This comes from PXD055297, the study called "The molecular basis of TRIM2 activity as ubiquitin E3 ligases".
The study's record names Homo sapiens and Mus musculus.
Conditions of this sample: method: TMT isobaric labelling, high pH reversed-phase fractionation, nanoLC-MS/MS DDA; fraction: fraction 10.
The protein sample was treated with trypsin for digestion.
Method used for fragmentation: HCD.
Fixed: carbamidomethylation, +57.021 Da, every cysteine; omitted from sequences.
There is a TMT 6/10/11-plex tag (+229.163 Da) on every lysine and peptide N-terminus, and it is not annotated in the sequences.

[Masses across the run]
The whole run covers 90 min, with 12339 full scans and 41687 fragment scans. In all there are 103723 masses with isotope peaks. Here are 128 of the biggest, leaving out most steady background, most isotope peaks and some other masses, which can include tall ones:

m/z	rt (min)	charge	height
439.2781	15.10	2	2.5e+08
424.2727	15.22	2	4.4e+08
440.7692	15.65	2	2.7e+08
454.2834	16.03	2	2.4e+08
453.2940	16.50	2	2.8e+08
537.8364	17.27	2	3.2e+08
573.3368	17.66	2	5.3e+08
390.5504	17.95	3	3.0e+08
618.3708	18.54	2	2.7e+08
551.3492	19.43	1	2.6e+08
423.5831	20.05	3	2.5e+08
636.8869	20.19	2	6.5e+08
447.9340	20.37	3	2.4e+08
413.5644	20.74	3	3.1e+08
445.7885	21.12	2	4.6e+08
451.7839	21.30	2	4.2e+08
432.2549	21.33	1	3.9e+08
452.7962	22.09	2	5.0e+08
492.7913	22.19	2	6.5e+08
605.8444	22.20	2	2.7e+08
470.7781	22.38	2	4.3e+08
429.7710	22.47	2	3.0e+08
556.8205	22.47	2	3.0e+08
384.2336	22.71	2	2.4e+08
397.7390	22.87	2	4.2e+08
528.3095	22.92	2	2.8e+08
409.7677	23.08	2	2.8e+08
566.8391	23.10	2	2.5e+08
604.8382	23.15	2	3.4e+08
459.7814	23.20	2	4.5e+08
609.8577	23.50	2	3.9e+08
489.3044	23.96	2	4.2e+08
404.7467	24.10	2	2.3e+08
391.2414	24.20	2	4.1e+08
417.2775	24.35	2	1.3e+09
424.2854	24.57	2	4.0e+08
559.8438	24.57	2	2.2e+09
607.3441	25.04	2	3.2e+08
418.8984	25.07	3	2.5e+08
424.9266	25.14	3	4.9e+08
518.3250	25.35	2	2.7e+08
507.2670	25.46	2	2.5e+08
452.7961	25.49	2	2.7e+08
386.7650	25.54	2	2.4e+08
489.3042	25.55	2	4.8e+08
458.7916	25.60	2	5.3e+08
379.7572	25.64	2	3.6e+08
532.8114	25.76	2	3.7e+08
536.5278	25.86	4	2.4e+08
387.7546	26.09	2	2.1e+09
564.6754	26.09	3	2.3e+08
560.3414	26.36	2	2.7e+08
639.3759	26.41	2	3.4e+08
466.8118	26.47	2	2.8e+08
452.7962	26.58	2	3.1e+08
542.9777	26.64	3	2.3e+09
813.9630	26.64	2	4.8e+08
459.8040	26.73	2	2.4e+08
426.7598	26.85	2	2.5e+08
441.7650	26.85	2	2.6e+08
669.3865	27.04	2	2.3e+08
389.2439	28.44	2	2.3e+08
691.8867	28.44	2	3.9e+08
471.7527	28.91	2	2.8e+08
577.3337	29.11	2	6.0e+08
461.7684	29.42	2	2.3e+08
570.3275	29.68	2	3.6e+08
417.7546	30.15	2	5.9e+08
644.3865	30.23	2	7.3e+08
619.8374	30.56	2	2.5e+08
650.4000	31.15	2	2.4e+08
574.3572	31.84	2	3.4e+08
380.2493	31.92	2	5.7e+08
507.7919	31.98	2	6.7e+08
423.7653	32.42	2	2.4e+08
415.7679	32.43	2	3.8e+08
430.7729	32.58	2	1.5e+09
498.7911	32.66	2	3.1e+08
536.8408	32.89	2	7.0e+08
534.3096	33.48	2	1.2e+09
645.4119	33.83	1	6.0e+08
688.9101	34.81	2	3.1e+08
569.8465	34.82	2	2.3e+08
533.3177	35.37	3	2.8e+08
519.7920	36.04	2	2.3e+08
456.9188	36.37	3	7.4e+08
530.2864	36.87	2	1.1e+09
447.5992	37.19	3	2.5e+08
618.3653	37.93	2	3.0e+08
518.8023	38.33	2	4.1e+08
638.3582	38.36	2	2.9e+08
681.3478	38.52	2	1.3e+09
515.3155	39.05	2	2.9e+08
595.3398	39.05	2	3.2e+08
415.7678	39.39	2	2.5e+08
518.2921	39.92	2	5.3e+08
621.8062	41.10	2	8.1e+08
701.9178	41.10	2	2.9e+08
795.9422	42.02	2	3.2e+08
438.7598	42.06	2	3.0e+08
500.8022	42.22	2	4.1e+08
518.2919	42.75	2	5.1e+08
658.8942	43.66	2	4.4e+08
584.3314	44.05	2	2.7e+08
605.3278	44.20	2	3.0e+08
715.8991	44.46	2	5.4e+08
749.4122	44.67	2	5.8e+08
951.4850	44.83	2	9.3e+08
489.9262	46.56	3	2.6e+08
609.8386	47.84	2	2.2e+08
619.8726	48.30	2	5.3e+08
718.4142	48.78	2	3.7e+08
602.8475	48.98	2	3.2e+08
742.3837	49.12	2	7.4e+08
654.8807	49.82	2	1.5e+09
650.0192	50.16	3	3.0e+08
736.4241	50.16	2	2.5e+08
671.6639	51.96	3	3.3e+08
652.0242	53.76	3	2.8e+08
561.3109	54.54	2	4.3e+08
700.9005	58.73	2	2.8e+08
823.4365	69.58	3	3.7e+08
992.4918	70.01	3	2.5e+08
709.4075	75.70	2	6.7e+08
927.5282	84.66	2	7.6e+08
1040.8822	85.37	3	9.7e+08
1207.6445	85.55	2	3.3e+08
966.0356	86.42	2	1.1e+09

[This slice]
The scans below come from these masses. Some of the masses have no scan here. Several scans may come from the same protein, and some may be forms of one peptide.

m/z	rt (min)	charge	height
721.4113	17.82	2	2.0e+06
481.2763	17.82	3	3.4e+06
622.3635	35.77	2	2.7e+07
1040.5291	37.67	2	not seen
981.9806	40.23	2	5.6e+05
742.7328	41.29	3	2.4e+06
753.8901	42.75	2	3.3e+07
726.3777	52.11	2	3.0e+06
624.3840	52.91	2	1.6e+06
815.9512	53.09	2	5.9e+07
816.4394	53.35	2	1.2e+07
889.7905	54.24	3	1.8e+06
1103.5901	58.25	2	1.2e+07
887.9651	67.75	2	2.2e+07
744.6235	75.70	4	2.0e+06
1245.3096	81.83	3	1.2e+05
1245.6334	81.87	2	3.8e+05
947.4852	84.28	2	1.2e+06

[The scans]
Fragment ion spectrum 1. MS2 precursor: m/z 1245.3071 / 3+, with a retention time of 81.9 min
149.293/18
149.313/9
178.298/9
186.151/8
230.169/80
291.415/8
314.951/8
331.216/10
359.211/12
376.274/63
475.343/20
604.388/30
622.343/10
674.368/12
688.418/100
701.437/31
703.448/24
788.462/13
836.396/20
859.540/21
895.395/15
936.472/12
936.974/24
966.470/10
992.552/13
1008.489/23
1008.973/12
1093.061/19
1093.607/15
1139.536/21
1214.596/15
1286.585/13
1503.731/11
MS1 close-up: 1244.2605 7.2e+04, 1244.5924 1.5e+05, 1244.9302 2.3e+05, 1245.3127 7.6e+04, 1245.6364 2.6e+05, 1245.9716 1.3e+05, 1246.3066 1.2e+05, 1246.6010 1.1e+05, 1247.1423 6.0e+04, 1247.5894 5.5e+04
Best hit: ENSFESSLEFKN[Deamidated]SGPVSEVNTGFSPEVK
Confidence: 0.85
Other contenders: none
Protein: Serine/arginine repetitive matrix protein 2 (Srrm2, Q8BTI8)
Fragment assignments: 230.169 [tag ion]; 376.274 [y1]; 701.437 [y4]; 604.388 [y3]; 936.974 [b12 2+ M+1]; 836.396 [b5]; 475.343 [y2]; 1093.607 [y8]; 1214.596 [b18 2+]; 992.552 [y7]; 788.462 [y5]; 936.472 [b12 2+]; 359.211 [b1]; 331.216 [a1]

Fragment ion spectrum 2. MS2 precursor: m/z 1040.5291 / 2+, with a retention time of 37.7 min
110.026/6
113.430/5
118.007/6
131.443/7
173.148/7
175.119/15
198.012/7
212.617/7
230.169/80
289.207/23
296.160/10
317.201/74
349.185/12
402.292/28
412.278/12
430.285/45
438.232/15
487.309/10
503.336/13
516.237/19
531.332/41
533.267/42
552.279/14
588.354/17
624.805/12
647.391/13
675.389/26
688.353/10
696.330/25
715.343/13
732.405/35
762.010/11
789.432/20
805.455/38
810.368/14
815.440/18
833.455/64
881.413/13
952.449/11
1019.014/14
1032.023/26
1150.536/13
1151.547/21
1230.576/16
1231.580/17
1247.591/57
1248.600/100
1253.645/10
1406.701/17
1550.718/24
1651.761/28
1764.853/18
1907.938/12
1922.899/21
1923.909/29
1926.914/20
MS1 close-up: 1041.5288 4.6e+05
Best hit: SLTGSGTPPTAANYPSSSR
Confidence: 0.99
Other contenders: none
Protein: Serine/arginine repetitive matrix protein 2 (Srrm2, Q8BTI8)
Fragment assignments: 230.169 [tag ion]; 317.201 [b1]; 833.455 [b7]; 1247.591 [y12]; 430.285 [b2]; 533.267 [y5]; 531.332 [b3]; 805.455 [a7]; 732.405 [b6]; 402.292 [a2]; 1032.023 [prec-NH3 2+]; 675.389 [b5]; 696.330 [y6]; 289.207 [a1]; 516.237 [y5-NH3]; 815.440 [b7-H2O]; 588.354 [b4]; 1231.580 [y12-NH3 M+1]; 1230.576 [y12-NH3]; 175.119 [y1]; 438.232 [internal-PPTAA]; 552.279 [internal-PPTAAN]; 810.368 [y7]; 647.391 [a5]; 1150.536 [y11]; 503.336 [a3]; 881.413 [y8]; 349.185 [y3]; 412.278 [b2-H2O]; 952.449 [y9]; 296.160 [internal-TPP]

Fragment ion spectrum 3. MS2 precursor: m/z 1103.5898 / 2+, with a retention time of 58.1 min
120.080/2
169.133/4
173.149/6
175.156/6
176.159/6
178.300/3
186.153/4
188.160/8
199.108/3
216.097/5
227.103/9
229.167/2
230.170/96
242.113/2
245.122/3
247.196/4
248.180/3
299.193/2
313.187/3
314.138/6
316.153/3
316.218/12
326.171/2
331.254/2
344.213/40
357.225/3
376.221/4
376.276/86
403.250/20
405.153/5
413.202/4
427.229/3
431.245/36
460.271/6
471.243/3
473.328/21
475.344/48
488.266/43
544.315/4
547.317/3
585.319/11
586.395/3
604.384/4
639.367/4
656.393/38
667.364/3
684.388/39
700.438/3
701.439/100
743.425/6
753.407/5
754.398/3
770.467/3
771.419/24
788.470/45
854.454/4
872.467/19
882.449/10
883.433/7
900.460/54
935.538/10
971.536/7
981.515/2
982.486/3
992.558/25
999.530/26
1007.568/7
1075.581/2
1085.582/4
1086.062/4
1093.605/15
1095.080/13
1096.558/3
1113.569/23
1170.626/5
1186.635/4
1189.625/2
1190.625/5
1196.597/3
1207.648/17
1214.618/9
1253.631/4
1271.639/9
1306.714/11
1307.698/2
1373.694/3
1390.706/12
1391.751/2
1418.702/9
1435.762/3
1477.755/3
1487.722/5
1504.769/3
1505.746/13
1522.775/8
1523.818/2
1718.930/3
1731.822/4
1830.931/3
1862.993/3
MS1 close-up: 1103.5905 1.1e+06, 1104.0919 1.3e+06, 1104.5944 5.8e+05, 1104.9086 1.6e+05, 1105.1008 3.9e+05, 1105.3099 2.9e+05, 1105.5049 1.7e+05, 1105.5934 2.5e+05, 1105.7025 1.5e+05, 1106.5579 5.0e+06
Compared with scan 1, this peptide measures about 1527.73 Da lighter. Recurring here: that scan's y1, y2, y3, y4, y5, y7 and y8.
Best hit: NSGPVSEVNTGFSPEVK
Confidence: 0.99
Other contenders: none
Protein: Serine/arginine repetitive matrix protein 2 (Srrm2, Q8BTI8)
Fragment assignments: 701.439 [y4]; 230.170 [tag ion]; 376.276 [y1]; 900.460 [b7]; 475.344 [y2]; 788.470 [y5]; 488.266 [b3]; 344.213 [b1]; 684.388 [b5]; 656.393 [a5]; 431.245 [b2]; 999.530 [b8]; 992.558 [y7]; 771.419 [b6]; 1113.569 [b9]; 403.250 [a2]; 872.467 [a7]; 1207.648 [y9]; 1093.605 [y8]; 1095.080 [prec-NH3 2+]; 1505.746 [b13]; 1390.706 [a12]; 316.218 [a1]; 1306.714 [y10]; 585.319 [b4]; 882.449 [b7-H2O]; 935.538 [y6]; 1271.639 [b11]; 227.103 [internal-PE]; 1418.702 [b12]; 1214.618 [b10]; 1522.775 [y12]; 971.536 [a8]; 883.433 [b7-NH3]; 460.271 [a3]; 743.425 [a6]; 1487.722 [b13-H2O]; 753.407 [b6-H2O]; 1190.625 [y9-NH3]; 216.097 [internal-NT]; 413.202 [internal-PVSE]; 1253.631 [b11-H2O]; 1085.582 [a9]; 604.384 [y3]; 1731.822 [b15]; 770.467 [y5-H2O]; 1096.558 [b9-NH3]; 1477.755 [a13]; 667.364 [b5-NH3]; 1435.762 [y11]; 1504.769 [y12-H2O]; 199.108 [internal-PE-CO]; 754.398 [b6-NH3]; 1718.930 [y14]; 1196.597 [b10-H2O]; 471.243 [b3-NH3]; 326.171 [internal-PEV]; 1189.625 [y9-H2O]; 120.080 [F immonium]; 242.113 [internal-SGP]; 981.515 [b8-H2O]

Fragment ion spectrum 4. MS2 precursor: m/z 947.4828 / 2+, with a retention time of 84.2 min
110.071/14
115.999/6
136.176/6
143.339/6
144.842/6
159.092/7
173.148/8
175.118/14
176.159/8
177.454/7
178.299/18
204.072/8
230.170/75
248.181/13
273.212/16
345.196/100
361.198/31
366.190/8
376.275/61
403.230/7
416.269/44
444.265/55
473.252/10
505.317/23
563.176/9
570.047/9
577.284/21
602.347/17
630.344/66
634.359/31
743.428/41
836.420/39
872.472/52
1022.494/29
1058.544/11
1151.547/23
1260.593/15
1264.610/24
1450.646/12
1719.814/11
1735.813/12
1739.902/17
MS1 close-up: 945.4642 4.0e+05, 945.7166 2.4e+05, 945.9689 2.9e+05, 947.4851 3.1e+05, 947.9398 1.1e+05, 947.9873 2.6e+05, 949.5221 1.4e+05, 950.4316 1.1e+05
Best hit: DVWLEWSDEEK
Confidence: 0.99
Other contenders: none
Protein: ATP-dependent RNA helicase DHX29 (Dhx29, Q6PGC1)
Fragment assignments: 345.196 [b1]; 230.170 [tag ion]; 630.344 [b3]; 376.275 [y1]; 444.265 [b2]; 872.472 [b5]; 416.269 [a2]; 743.428 [b4]; 836.420 [y5]; 634.359 [y3]; 1022.494 [y6]; 1264.610 [y8]; 1151.547 [y7]; 505.317 [y2]; 602.347 [a3]; 1058.544 [b6]; 159.092 [W immonium]

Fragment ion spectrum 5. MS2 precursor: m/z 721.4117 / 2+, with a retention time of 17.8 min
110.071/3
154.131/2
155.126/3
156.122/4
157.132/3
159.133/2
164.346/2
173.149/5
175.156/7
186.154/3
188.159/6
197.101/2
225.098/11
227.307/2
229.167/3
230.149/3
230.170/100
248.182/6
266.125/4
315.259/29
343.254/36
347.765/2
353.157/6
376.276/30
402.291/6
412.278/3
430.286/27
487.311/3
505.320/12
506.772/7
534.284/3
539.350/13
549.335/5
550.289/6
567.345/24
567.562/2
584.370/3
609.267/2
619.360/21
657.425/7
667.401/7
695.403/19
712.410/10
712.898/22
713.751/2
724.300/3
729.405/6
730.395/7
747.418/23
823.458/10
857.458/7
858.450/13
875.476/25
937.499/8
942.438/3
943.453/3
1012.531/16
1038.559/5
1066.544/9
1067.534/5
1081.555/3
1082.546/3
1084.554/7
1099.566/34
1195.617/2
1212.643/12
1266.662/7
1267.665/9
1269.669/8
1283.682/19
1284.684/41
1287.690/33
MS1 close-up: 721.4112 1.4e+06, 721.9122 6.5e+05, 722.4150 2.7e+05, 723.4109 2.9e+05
Best hit: ISHQQNEK
Confidence: 0.99
Other contenders: none
Protein: ATP-dependent RNA helicase DHX29 (Dhx29, Q6PGC1)
Fragment assignments: 230.170 [tag ion]; 343.254 [b1]; 1099.566 [y7]; 376.276 [y1]; 315.259 [a1]; 430.286 [b2]; 875.476 [y5]; 567.345 [b3]; 747.418 [y4]; 712.898 [prec-NH3 2+]; 619.360 [y3]; 695.403 [b4]; 1012.531 [y6]; 539.350 [a3]; 858.450 [y5-NH3]; 505.320 [y2]; 225.098 [internal-SH]; 823.458 [b5]; 712.410 [prec-H2O 2+]; 1066.544 [b7]; 937.499 [b6]; 730.395 [y4-NH3]; 506.772 [y6 2+]; 729.405 [y4-H2O]; 402.291 [a2]; 550.289 [y7 2+]; 353.157 [internal-SHQ]; 549.335 [b3-H2O]; 266.125 [internal-HQ]; 110.071 [H immonium]; 1082.546 [y7-NH3]; 487.311 [y2-H2O]; 1081.555 [y7-H2O]; 412.278 [b2-H2O]

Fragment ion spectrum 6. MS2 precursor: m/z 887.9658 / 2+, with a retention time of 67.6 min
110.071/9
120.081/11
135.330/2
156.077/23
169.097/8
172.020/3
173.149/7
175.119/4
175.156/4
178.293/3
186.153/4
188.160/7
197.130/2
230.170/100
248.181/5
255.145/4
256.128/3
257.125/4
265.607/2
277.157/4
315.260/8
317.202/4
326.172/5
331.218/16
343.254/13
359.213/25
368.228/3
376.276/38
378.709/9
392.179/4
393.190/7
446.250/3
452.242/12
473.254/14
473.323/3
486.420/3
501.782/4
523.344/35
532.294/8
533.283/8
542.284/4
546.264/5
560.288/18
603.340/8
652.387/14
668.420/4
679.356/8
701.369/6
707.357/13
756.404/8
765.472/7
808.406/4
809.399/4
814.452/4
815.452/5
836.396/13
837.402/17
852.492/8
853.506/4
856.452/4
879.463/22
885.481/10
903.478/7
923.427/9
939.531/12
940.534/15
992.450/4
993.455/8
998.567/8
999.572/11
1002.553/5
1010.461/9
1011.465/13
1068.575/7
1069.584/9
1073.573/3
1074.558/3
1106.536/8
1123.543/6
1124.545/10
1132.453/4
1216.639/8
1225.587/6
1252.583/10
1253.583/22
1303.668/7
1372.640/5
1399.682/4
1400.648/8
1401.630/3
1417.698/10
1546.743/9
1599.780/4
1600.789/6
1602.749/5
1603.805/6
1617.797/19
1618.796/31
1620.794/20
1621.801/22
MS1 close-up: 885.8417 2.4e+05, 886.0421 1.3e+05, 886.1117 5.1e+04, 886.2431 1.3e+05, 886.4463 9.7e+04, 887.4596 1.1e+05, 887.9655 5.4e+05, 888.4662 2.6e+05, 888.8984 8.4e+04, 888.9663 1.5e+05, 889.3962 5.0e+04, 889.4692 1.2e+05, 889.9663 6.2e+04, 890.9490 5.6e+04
Compared with scan 1, the neutral mass is about 1958.98 Da lighter. Recurring here: that scan's b1, b5 and y1.
Best hit: ENSFESSLEFK
Confidence: 0.99
Other contenders: none
Protein: Serine/arginine repetitive matrix protein 2 (Srrm2, Q8BTI8)
Fragment assignments: 230.170 [tag ion]; 376.276 [y1]; 523.344 [y2]; 359.213 [b1]; 879.463 [prec-NH3 2+]; 560.288 [b3]; 331.218 [a1]; 473.254 [b2]; 652.387 [y3]; 836.396 [b5]; 707.357 [b4]; 939.531 [y6]; 120.081 [F immonium]; 1252.583 [b9]; 1010.461 [b7]; 923.427 [b6]; 679.356 [a4]; 532.294 [a3]; 852.492 [y5]; 1068.575 [y7]; 765.472 [y4]; 1123.543 [b8]; 808.406 [a5]; 992.450 [b7-H2O]; 542.284 [b3-H2O]

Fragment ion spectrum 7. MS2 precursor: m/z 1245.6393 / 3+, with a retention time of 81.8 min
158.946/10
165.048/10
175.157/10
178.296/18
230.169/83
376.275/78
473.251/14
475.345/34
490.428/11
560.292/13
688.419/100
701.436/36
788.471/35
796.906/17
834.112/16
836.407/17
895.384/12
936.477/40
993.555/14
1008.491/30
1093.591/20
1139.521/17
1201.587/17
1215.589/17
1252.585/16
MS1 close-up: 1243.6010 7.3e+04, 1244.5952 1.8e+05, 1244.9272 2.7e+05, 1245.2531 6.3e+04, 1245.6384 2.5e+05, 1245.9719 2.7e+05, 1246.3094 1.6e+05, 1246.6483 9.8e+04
Best hit: ENSFESSLEFKN[Deamidated]SGPVSEVNTGFSPEVK via the M+1 peak
Confidence: 0.85
Other contenders: none
Protein: Serine/arginine repetitive matrix protein 2 (Srrm2, Q8BTI8)
Fragment assignments: 230.169 [tag ion]; 376.275 [y1]; 936.477 [b12 2+]; 701.436 [y4]; 788.471 [y5]; 475.345 [y2]; 1008.491 [b14 2+]; 1093.591 [y8]; 836.407 [b5]; 1252.585 [b9]; 473.251 [b2]; 560.292 [b3]

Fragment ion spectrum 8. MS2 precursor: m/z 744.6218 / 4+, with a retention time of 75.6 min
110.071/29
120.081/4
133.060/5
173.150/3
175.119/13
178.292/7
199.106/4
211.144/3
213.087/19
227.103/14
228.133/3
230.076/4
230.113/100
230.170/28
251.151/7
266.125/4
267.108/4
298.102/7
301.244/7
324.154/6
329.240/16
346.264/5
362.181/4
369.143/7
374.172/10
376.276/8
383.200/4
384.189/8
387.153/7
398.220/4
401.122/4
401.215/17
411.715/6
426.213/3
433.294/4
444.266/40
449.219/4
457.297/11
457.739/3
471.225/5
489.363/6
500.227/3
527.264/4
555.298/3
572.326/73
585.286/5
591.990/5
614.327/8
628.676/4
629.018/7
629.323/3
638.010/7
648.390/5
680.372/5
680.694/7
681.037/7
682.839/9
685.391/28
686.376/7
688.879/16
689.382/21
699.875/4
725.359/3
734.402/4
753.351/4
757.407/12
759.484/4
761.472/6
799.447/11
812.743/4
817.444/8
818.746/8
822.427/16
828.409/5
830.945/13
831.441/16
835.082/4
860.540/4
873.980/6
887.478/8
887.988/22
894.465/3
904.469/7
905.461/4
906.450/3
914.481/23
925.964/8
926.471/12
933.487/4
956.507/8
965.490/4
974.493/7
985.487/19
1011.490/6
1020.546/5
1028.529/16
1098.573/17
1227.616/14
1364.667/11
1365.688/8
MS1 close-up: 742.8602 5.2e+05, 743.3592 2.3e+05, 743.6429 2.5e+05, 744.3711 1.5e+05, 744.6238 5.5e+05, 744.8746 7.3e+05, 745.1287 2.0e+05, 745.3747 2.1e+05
Best hit: VQDINDNPPEFLHEIYHANVPER
Confidence: 0.90
Other contenders: none
Protein: Cadherin-11 (Cdh11, P55288)
Fragment assignments: 572.326 [b3]; 110.071 [H immonium]; 230.170 [tag ion]; 914.481 [b6]; 985.487 [y8]; 1098.573 [y9]; 401.215 [y3]; 329.240 [b1]; 822.427 [y7]; 1028.529 [b7]; 1227.616 [y10]; 175.119 [y1]; 926.471 [y15 2+ M+1]; 799.447 [b5]; 1364.667 [y11]; 457.297 [b2]; 374.172 [internal-PEF]; 682.839 [y11 2+]; 925.964 [y15 2+]; 614.327 [y5]; 384.189 [y3-NH3]; 974.493 [y16 2+]; 301.244 [a1]; 1011.490 [b7-NH3]; 324.154 [internal-PPE]; 411.715 [y7 2+]; 471.225 [internal-PPEF]; 398.220 [internal-FLH]; 527.264 [internal-EFLH]; 383.200 [y3-H2O]; 965.490 [y16-H2O 2+]; 120.081 [F immonium]; 555.298 [b3-NH3]

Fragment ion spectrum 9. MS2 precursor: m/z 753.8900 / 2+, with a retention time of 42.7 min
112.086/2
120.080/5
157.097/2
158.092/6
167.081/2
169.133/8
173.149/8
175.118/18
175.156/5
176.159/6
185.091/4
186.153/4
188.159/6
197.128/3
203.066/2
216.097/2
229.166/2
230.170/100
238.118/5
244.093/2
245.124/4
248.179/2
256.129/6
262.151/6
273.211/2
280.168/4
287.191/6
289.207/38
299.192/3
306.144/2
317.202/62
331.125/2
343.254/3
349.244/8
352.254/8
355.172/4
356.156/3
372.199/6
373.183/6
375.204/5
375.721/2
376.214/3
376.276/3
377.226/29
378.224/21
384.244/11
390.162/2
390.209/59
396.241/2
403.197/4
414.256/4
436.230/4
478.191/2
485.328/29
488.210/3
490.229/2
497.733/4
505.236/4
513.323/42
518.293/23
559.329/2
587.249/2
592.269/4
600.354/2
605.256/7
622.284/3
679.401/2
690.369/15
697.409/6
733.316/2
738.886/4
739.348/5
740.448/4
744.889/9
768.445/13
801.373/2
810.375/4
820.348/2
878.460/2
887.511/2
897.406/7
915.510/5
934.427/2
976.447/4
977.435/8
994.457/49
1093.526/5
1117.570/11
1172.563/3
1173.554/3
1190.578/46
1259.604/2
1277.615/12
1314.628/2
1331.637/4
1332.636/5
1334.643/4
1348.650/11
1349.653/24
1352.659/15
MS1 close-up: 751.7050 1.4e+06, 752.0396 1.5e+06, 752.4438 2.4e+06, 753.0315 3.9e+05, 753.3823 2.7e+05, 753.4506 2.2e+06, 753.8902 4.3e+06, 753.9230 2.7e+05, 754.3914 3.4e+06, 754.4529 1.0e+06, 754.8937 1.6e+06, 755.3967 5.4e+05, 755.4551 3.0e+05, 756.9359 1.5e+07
Best hit: SPVPSAFSDQSR
Confidence: 0.99
Other contenders: none
Protein: Serine/arginine repetitive matrix protein 2 (Srrm2, Q8BTI8)
Fragment assignments: 230.170 [tag ion]; 317.202 [b1]; 390.209 [y3]; 994.457 [y9]; 1190.578 [y11]; 513.323 [b3]; 289.207 [a1]; 485.328 [a3]; 175.118 [y1]; 768.445 [b6]; 1117.570 [b9]; 744.889 [prec-H2O 2+]; 169.133 [internal-PV-CO]; 977.435 [y9-NH3]; 897.406 [y8]; 605.256 [internal-PSAFSD]; 697.409 [b5]; 158.092 [y1-NH3]; 373.183 [y3-NH3]; 372.199 [y3-H2O]; 256.129 [internal-PSA]; 262.151 [y2]; 120.080 [F immonium]; 238.118 [internal-PSA-H2O]; 1093.526 [y10]; 915.510 [b7]; 976.447 [y9-H2O]; 497.733 [y9 2+]; 810.375 [y7]; 414.256 [b2]; 740.448 [a6]; 505.236 [y4]; 403.197 [internal-PSAF]; 185.091 [internal-PS]; 245.124 [y2-NH3]; 592.269 [y5]; 1173.554 [y11-NH3]; 1172.563 [y11-H2O]; 197.128 [internal-PV]; 488.210 [y4-NH3]; 679.401 [b5-H2O]; 167.081 [internal-PS-H2O]; 244.093 [internal-DQ]; 112.086 [R-NH3 immonium]; 490.229 [internal-PSAFS]; 157.097 [internal-PS-CO]; 306.144 [internal-SAF]; 478.191 [internal-FSDQ]; 331.125 [internal-SDQ]; 396.241 [b2-H2O]; 203.066 [internal-SD]; 216.097 [internal-QS]

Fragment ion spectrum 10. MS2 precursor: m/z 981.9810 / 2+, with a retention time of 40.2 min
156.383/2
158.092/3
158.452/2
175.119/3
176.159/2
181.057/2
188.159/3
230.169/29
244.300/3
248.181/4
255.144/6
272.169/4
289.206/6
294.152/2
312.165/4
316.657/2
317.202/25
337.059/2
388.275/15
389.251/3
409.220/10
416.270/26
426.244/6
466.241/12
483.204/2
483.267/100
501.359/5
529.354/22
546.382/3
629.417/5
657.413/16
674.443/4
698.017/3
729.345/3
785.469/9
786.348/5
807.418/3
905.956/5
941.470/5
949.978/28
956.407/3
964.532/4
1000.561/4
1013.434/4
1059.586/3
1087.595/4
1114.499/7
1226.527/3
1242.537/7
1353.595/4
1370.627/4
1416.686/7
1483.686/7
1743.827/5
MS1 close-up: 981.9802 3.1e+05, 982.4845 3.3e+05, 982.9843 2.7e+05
Best hit: SVLQQTGGSM[Oxidation]MDGPGPR
Confidence: 0.90
Other contenders: SVLQQTGGSMM[Oxidation]DGPGPR [0.10]
Same sequence; the site is what is uncertain.
Protein: Serine/arginine repetitive matrix protein 2 (Srrm2, Q8BTI8)
Fragment assignments (best match): 483.267 [y5]; 230.169 [tag ion]; 949.978 [prec-CH4SO 2+]; 416.270 [b2]; 317.202 [b1]; 529.354 [b3]; 657.413 [b4]; 388.275 [a2]; 466.241 [y5-NH3]; 409.220 [y4-NH3]; 785.469 [b5]; 1483.686 [y15-CH4SO]; 1114.499 [y12-CH4SO]; 289.206 [a1]; 426.244 [y4]; 255.144 [y2-NH3]; 501.359 [a3]; 629.417 [a4]; 1000.561 [b8]; 1087.595 [b9]; 312.165 [y3-NH3]; 272.169 [y2]; 175.119 [y1]; 158.092 [y1-NH3]

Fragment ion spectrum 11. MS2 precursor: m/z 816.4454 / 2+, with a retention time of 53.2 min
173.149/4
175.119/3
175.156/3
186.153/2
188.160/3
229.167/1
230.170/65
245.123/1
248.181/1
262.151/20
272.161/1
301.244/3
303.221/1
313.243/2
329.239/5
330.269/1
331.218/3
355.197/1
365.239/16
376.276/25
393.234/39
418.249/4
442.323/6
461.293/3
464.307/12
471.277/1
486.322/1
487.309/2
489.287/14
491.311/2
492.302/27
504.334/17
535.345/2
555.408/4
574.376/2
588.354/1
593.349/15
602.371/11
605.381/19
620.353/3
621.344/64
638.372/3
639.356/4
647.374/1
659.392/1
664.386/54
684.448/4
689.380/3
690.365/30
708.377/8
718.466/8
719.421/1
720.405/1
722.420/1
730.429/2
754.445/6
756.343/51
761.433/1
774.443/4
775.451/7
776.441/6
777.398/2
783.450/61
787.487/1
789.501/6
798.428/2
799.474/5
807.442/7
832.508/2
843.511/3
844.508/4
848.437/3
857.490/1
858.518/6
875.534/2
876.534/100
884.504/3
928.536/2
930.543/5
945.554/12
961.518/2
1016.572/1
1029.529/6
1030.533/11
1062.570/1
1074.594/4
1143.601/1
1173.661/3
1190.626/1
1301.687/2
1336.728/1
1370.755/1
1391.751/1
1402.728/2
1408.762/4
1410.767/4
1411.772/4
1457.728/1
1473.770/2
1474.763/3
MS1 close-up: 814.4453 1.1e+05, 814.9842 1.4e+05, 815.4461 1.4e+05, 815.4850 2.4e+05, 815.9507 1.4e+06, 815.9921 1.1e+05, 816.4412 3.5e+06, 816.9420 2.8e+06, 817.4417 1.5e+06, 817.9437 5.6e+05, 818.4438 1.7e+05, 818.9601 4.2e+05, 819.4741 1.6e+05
Best hit: TSAIPASVN[Deamidated]LADSR
Confidence: 0.35
Other contenders: none
Protein: Serine/arginine repetitive matrix protein 2 (Srrm2, Q8BTI8), if the peptide is right
Fragment assignments: 230.170 [tag ion]; 262.151 [y2]; 489.287 [b3]; 602.371 [b4]; 807.442 [prec-H2O 2+]; 418.249 [b2]; 331.218 [b1]; 461.293 [a3]; 175.119 [y1]; 574.376 [a4]; 1143.601 [y11]; 303.221 [a1]; 245.123 [y2-NH3]; 471.277 [b3-H2O]; 857.490 [b7]

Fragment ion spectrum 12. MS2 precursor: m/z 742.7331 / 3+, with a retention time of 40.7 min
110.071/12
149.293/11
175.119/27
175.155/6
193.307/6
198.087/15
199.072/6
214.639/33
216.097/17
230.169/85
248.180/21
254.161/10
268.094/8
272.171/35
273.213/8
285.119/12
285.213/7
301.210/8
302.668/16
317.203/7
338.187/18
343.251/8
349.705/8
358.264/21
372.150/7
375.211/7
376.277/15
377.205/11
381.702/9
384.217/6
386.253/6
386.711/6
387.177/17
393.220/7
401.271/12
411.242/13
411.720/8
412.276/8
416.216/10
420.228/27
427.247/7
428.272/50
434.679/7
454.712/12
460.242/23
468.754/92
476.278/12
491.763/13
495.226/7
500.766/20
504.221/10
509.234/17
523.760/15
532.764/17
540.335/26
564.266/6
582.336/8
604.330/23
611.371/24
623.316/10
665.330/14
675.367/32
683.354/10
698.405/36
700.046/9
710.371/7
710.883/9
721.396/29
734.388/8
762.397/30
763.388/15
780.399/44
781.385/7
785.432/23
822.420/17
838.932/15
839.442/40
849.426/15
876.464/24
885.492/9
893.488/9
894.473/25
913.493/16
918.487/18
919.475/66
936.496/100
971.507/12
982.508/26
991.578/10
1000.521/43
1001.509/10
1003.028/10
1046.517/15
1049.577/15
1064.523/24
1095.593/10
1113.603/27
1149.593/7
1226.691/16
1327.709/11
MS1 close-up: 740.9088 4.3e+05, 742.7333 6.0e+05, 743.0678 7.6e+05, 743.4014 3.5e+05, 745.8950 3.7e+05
Best hit: M[Oxidation]VQASSQSLLPPAQDRPR
Confidence: 0.99
Other contenders: none
Protein: Serine/arginine repetitive matrix protein 2 (Srrm2, Q8BTI8)
Fragment assignments: 936.496 [y8]; 468.754 [y8 2+]; 230.169 [tag ion]; 919.475 [y8-NH3]; 428.272 [y3]; 1000.521 [b8-CH4SO]; 839.442 [y7]; 698.405 [b5-CH4SO]; 272.171 [y2]; 214.639 [y3 2+]; 675.367 [b4]; 762.397 [b5]; 721.396 [prec-CH4SO 3+]; 420.228 [y7 2+]; 175.119 [y1]; 1113.603 [b9-CH4SO]; 540.335 [b3-CH4SO]; 1064.523 [b8]; 611.371 [b4-CH4SO]; 604.330 [b3]; 785.432 [b6-CH4SO]; 460.242 [y8-NH3 2+]; 918.487 [y8-H2O]; 509.234 [internal-PPAQD]; 822.420 [y7-NH3]; 1226.691 [b10-CH4SO]; 913.493 [b7-CH4SO]; 1046.517 [b8-H2O]; 849.426 [b6]; 1049.577 [y9]; 665.330 [internal-PPAQDR]; 411.242 [y3-NH3]; 377.205 [b1]; 416.216 [internal-SQSL]; 254.161 [y2-H2O]; 412.276 [b2-CH4SO]

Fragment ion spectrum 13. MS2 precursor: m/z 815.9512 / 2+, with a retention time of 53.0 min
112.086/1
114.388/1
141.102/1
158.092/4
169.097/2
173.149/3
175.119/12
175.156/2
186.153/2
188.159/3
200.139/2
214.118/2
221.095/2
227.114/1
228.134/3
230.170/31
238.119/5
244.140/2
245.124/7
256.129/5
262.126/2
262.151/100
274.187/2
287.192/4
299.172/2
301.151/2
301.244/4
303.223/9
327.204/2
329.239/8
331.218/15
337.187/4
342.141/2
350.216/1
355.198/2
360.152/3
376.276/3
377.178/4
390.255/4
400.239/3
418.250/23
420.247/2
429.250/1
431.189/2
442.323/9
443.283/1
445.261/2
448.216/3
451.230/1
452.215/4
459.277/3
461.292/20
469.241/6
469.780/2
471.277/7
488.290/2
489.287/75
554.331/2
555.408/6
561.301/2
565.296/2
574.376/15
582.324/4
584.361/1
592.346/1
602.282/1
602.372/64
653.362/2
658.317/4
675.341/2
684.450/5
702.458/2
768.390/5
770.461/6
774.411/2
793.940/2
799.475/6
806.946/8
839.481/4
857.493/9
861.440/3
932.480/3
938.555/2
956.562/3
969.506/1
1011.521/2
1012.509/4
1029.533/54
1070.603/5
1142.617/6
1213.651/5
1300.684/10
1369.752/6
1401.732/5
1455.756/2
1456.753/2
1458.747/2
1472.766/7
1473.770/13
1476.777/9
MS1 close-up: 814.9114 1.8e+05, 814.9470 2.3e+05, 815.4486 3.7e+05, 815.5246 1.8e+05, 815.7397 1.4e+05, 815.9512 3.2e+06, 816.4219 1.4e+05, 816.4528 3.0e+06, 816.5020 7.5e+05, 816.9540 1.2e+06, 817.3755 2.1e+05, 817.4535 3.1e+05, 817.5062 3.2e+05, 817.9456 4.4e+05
Best hit: TSAIPASVNLADSR
Confidence: 0.99
Other contenders: none
Protein: Serine/arginine repetitive matrix protein 2 (Srrm2, Q8BTI8)
Fragment assignments: 262.151 [y2]; 489.287 [b3]; 602.372 [b4]; 1029.533 [y10]; 230.170 [tag ion]; 418.250 [b2]; 461.292 [a3]; 331.218 [b1]; 574.376 [a4]; 175.119 [y1]; 1300.684 [y13]; 303.223 [a1]; 857.493 [b7]; 806.946 [prec-H2O 2+]; 471.277 [b3-H2O]; 245.124 [y2-NH3]; 770.461 [b6]; 469.241 [internal-PASVN]; 1142.617 [y11]; 1369.752 [b12]; 1213.651 [y12]; 238.119 [internal-PAS-H2O]; 256.129 [internal-PAS]; 1070.603 [b9]; 390.255 [a2]; 158.092 [y1-NH3]; 582.324 [internal-PASVNL]; 839.481 [b7-H2O]; 1012.509 [y10-NH3]; 377.178 [y3]; 658.317 [y6-NH3]; 932.480 [y9]; 360.152 [y3-NH3]; 861.440 [y8]; 448.216 [y4]; 228.134 [internal-NL]; 956.562 [b8]; 400.239 [b2-H2O]; 301.151 [internal-SVN]; 1011.521 [y10-H2O]; 355.198 [internal-PASV]; 169.097 [internal-PA]; 244.140 [y2-H2O]; 675.341 [y6]; 561.301 [y5]; 327.204 [internal-VNL]; 774.411 [y7]; 431.189 [y4-NH3]; 938.555 [b8-H2O]; 214.118 [internal-VN]; 299.172 [internal-NLA]; 200.139 [internal-NL-CO]; 112.086 [R-NH3 immonium]; 584.361 [b4-H2O]; 141.102 [internal-PA-CO]

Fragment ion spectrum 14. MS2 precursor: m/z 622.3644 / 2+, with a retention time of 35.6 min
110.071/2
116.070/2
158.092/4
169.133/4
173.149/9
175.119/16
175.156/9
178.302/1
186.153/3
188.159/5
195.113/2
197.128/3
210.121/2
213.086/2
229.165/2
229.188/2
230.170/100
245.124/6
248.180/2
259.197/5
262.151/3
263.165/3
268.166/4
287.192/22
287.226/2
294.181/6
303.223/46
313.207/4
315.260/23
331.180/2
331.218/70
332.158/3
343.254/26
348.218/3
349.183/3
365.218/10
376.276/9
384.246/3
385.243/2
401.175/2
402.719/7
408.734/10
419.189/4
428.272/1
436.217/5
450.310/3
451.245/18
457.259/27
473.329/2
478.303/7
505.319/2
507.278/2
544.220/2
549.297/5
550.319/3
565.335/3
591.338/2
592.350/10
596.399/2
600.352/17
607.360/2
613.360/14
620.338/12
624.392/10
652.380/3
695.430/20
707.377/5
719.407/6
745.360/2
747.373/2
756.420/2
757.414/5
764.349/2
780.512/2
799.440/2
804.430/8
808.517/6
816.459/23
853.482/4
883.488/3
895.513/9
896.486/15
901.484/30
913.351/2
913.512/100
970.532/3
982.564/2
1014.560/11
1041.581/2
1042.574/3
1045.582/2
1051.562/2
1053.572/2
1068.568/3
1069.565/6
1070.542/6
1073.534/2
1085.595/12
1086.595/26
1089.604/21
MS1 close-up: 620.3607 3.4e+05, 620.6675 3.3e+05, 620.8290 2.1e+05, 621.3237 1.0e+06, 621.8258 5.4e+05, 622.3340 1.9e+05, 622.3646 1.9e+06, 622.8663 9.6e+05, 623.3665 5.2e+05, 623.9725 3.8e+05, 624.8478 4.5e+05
Best hit: TPPVALSSSR
Confidence: 0.99
Other contenders: none
Protein: Serine/arginine repetitive matrix protein 2 (Srrm2, Q8BTI8)
Fragment assignments: 913.512 [y9]; 230.170 [tag ion]; 331.218 [b1]; 303.223 [a1]; 457.259 [y9 2+]; 816.459 [y8]; 695.430 [b5]; 175.119 [y1]; 896.486 [y9-NH3]; 613.360 [prec-H2O 2+]; 620.338 [y6]; 624.392 [b4]; 365.218 [internal-PPVA]; 408.734 [y8 2+]; 478.303 [internal-PPVAL]; 245.124 [y2-NH3]; 294.181 [internal-PPV]; 719.407 [y7]; 808.517 [b6]; 436.217 [y4]; 549.297 [y5]; 158.092 [y1-NH3]; 268.166 [internal-PVA]; 169.133 [internal-PV-CO]; 419.189 [y4-NH3]; 262.151 [y2]; 349.183 [y3]; 565.335 [internal-PPVALS]; 332.158 [y3-NH3]; 197.128 [internal-PV]; 799.440 [y8-NH3]; 596.399 [a4]; 195.113 [internal-PP]; 428.272 [b2]

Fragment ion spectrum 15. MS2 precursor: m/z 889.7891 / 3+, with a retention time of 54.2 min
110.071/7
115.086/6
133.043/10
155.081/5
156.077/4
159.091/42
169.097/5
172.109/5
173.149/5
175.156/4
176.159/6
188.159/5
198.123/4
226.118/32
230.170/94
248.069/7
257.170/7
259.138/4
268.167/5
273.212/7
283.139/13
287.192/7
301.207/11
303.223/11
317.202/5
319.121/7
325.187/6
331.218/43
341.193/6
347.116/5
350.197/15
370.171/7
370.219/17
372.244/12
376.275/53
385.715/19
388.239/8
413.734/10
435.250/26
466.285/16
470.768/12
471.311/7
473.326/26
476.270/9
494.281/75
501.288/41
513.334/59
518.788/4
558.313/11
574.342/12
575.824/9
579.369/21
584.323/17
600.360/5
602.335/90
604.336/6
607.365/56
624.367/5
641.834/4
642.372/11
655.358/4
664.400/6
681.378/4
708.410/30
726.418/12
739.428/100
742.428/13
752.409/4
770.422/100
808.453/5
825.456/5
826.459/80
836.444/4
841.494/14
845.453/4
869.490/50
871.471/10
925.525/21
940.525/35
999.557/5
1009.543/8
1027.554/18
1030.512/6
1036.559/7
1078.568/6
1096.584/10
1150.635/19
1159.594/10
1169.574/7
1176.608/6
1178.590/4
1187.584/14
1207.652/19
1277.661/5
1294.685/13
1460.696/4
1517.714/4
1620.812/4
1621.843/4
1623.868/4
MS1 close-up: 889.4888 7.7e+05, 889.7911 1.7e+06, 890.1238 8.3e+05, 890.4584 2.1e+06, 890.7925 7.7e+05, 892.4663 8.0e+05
Best hit: AAETPAVASCWSGPQVSPEHK
Confidence: 0.99
Other contenders: none
Protein: Serine/arginine repetitive matrix protein 2 (Srrm2, Q8BTI8)
Fragment assignments: 739.428 [y4]; 770.422 [b6]; 230.170 [tag ion]; 602.335 [b4]; 826.459 [y5]; 513.334 [y2]; 376.275 [y1]; 869.490 [b7]; 159.091 [W immonium]; 501.288 [b3]; 940.525 [b8]; 226.118 [internal-PQ]; 925.525 [y6]; 1207.652 [y9]; 1150.635 [y8]; 1027.554 [b9]; 370.219 [y4 2+]; 584.323 [b4-H2O]; 1187.584 [b10]; 841.494 [a7]; 283.139 [internal-GPQ]; 742.428 [a6]; 1294.685 [y10]; 574.342 [a4]; 372.244 [b2]; 642.372 [y3]; 301.207 [b1]; 1159.594 [a10]; 413.734 [y5 2+]; 133.043 [C(cam) immonium]; 575.824 [y8 2+]; 1009.543 [b9-H2O]; 110.071 [H immonium]; 370.171 [internal-SGPQ]; 248.069 [internal-SC]; 1169.574 [b10-H2O]; 319.121 [internal-CW-CO]; 1036.559 [y7-NH3]; 273.212 [a1]; 257.170 [y2 2+]; 604.336 [y9 2+]; 325.187 [internal-PQV]; 1277.661 [y10-NH3]; 169.097 [internal-PA]; 347.116 [internal-CW]; 999.557 [a9]; 808.453 [y5-H2O]; 155.081 [internal-GP]; 624.367 [y3-H2O]; 268.167 [internal-PAV]; 681.378 [b5-H2O]; 1460.696 [b12]; 518.788 [y7-NH3 2+]; 198.123 [internal-PQ-CO]; 1517.714 [b13]; 752.409 [b6-H2O]

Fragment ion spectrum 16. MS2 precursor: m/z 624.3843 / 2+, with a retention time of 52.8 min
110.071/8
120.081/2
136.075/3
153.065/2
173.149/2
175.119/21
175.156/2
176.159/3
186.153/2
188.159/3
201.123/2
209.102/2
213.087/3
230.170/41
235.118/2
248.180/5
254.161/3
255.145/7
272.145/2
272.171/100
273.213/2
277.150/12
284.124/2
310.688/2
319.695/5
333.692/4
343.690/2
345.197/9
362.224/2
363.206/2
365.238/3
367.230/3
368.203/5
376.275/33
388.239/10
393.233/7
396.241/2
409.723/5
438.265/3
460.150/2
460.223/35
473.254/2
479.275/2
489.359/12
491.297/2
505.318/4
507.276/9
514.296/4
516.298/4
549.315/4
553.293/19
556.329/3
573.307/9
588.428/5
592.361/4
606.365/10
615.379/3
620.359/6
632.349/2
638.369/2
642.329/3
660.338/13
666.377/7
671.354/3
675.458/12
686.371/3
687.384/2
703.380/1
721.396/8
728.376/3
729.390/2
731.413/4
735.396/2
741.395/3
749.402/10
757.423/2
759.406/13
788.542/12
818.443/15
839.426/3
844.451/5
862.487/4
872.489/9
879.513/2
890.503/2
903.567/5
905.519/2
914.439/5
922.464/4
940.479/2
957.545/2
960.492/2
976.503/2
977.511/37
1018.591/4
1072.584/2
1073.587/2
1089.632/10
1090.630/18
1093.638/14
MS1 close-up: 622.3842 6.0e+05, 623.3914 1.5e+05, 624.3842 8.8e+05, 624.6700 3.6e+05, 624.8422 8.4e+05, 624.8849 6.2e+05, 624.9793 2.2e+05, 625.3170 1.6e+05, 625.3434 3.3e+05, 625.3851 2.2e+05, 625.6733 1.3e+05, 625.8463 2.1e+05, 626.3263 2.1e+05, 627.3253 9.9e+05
Best hit: DDISVIK
Confidence: 0.99
Other contenders: none
Protein: Translation initiation factor IF-2, mitochondrial (Mtif2, Q91YJ5)
Fragment assignments: 230.170 [tag ion]; 460.223 [b2]; 376.275 [y1]; 759.406 [b5]; 660.338 [b4]; 675.458 [y4]; 788.542 [y5]; 489.359 [y2]; 872.489 [b6]; 345.197 [b1]; 573.307 [b3]; 903.567 [y6]; 588.428 [y3]; 731.413 [a5]; 615.379 [prec-H2O 2+]; 642.329 [b4-H2O]; 741.395 [b5-H2O]

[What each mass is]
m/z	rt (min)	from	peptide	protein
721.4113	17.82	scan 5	ISHQQNEK	Dhx29
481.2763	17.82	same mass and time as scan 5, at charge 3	ISHQQNEK	Dhx29
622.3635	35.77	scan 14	TPPVALSSSR	Srrm2
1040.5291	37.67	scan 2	SLTGSGTPPTAANYPSSSR	Srrm2
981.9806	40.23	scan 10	SVLQQTGGSM[Oxidation]MDGPGPR (site uncertain)	Srrm2
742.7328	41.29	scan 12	M[Oxidation]VQASSQSLLPPAQDRPR	Srrm2
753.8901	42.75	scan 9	SPVPSAFSDQSR	Srrm2
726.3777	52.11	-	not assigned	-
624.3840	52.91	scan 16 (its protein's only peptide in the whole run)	DDISVIK	Mtif2 (rests on one peptide)
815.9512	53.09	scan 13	TSAIPASVNLADSR	Srrm2
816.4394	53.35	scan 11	TSAIPASVN[Deamidated]LADSR (only a guess)	Srrm2, if the peptide is right
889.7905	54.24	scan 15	AAETPAVASCWSGPQVSPEHK	Srrm2
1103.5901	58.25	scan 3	NSGPVSEVNTGFSPEVK	Srrm2
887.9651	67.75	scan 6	ENSFESSLEFK	Srrm2
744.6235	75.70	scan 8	VQDINDNPPEFLHEIYHANVPER	Cdh11
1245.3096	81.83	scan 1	ENSFESSLEFKN[Deamidated]SGPVSEVNTGFSPEVK	Srrm2
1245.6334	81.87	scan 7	ENSFESSLEFKN[Deamidated]SGPVSEVNTGFSPEVK via the M+1 peak	Srrm2
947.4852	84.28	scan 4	DVWLEWSDEEK	Dhx29

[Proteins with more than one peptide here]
- Scans 1, 2, 3, 6, 7, 9, 10, 12, 13, 14 and 15: 10 peptides of Serine/arginine repetitive matrix protein 2 (Srrm2, Q8BTI8). These scans cover residues 1253-1273, 1282-1309, 2056-2065, 2099-2115, 2199-2212, 2262-2280 and 2386-2415 of its 2703 residues. Scan 11 may belong here too.
- Scans 4 and 5: 2 peptides of ATP-dependent RNA helicase DHX29 (Dhx29, Q6PGC1). These scans cover residues 317-324 and 462-472 of its 1365 residues.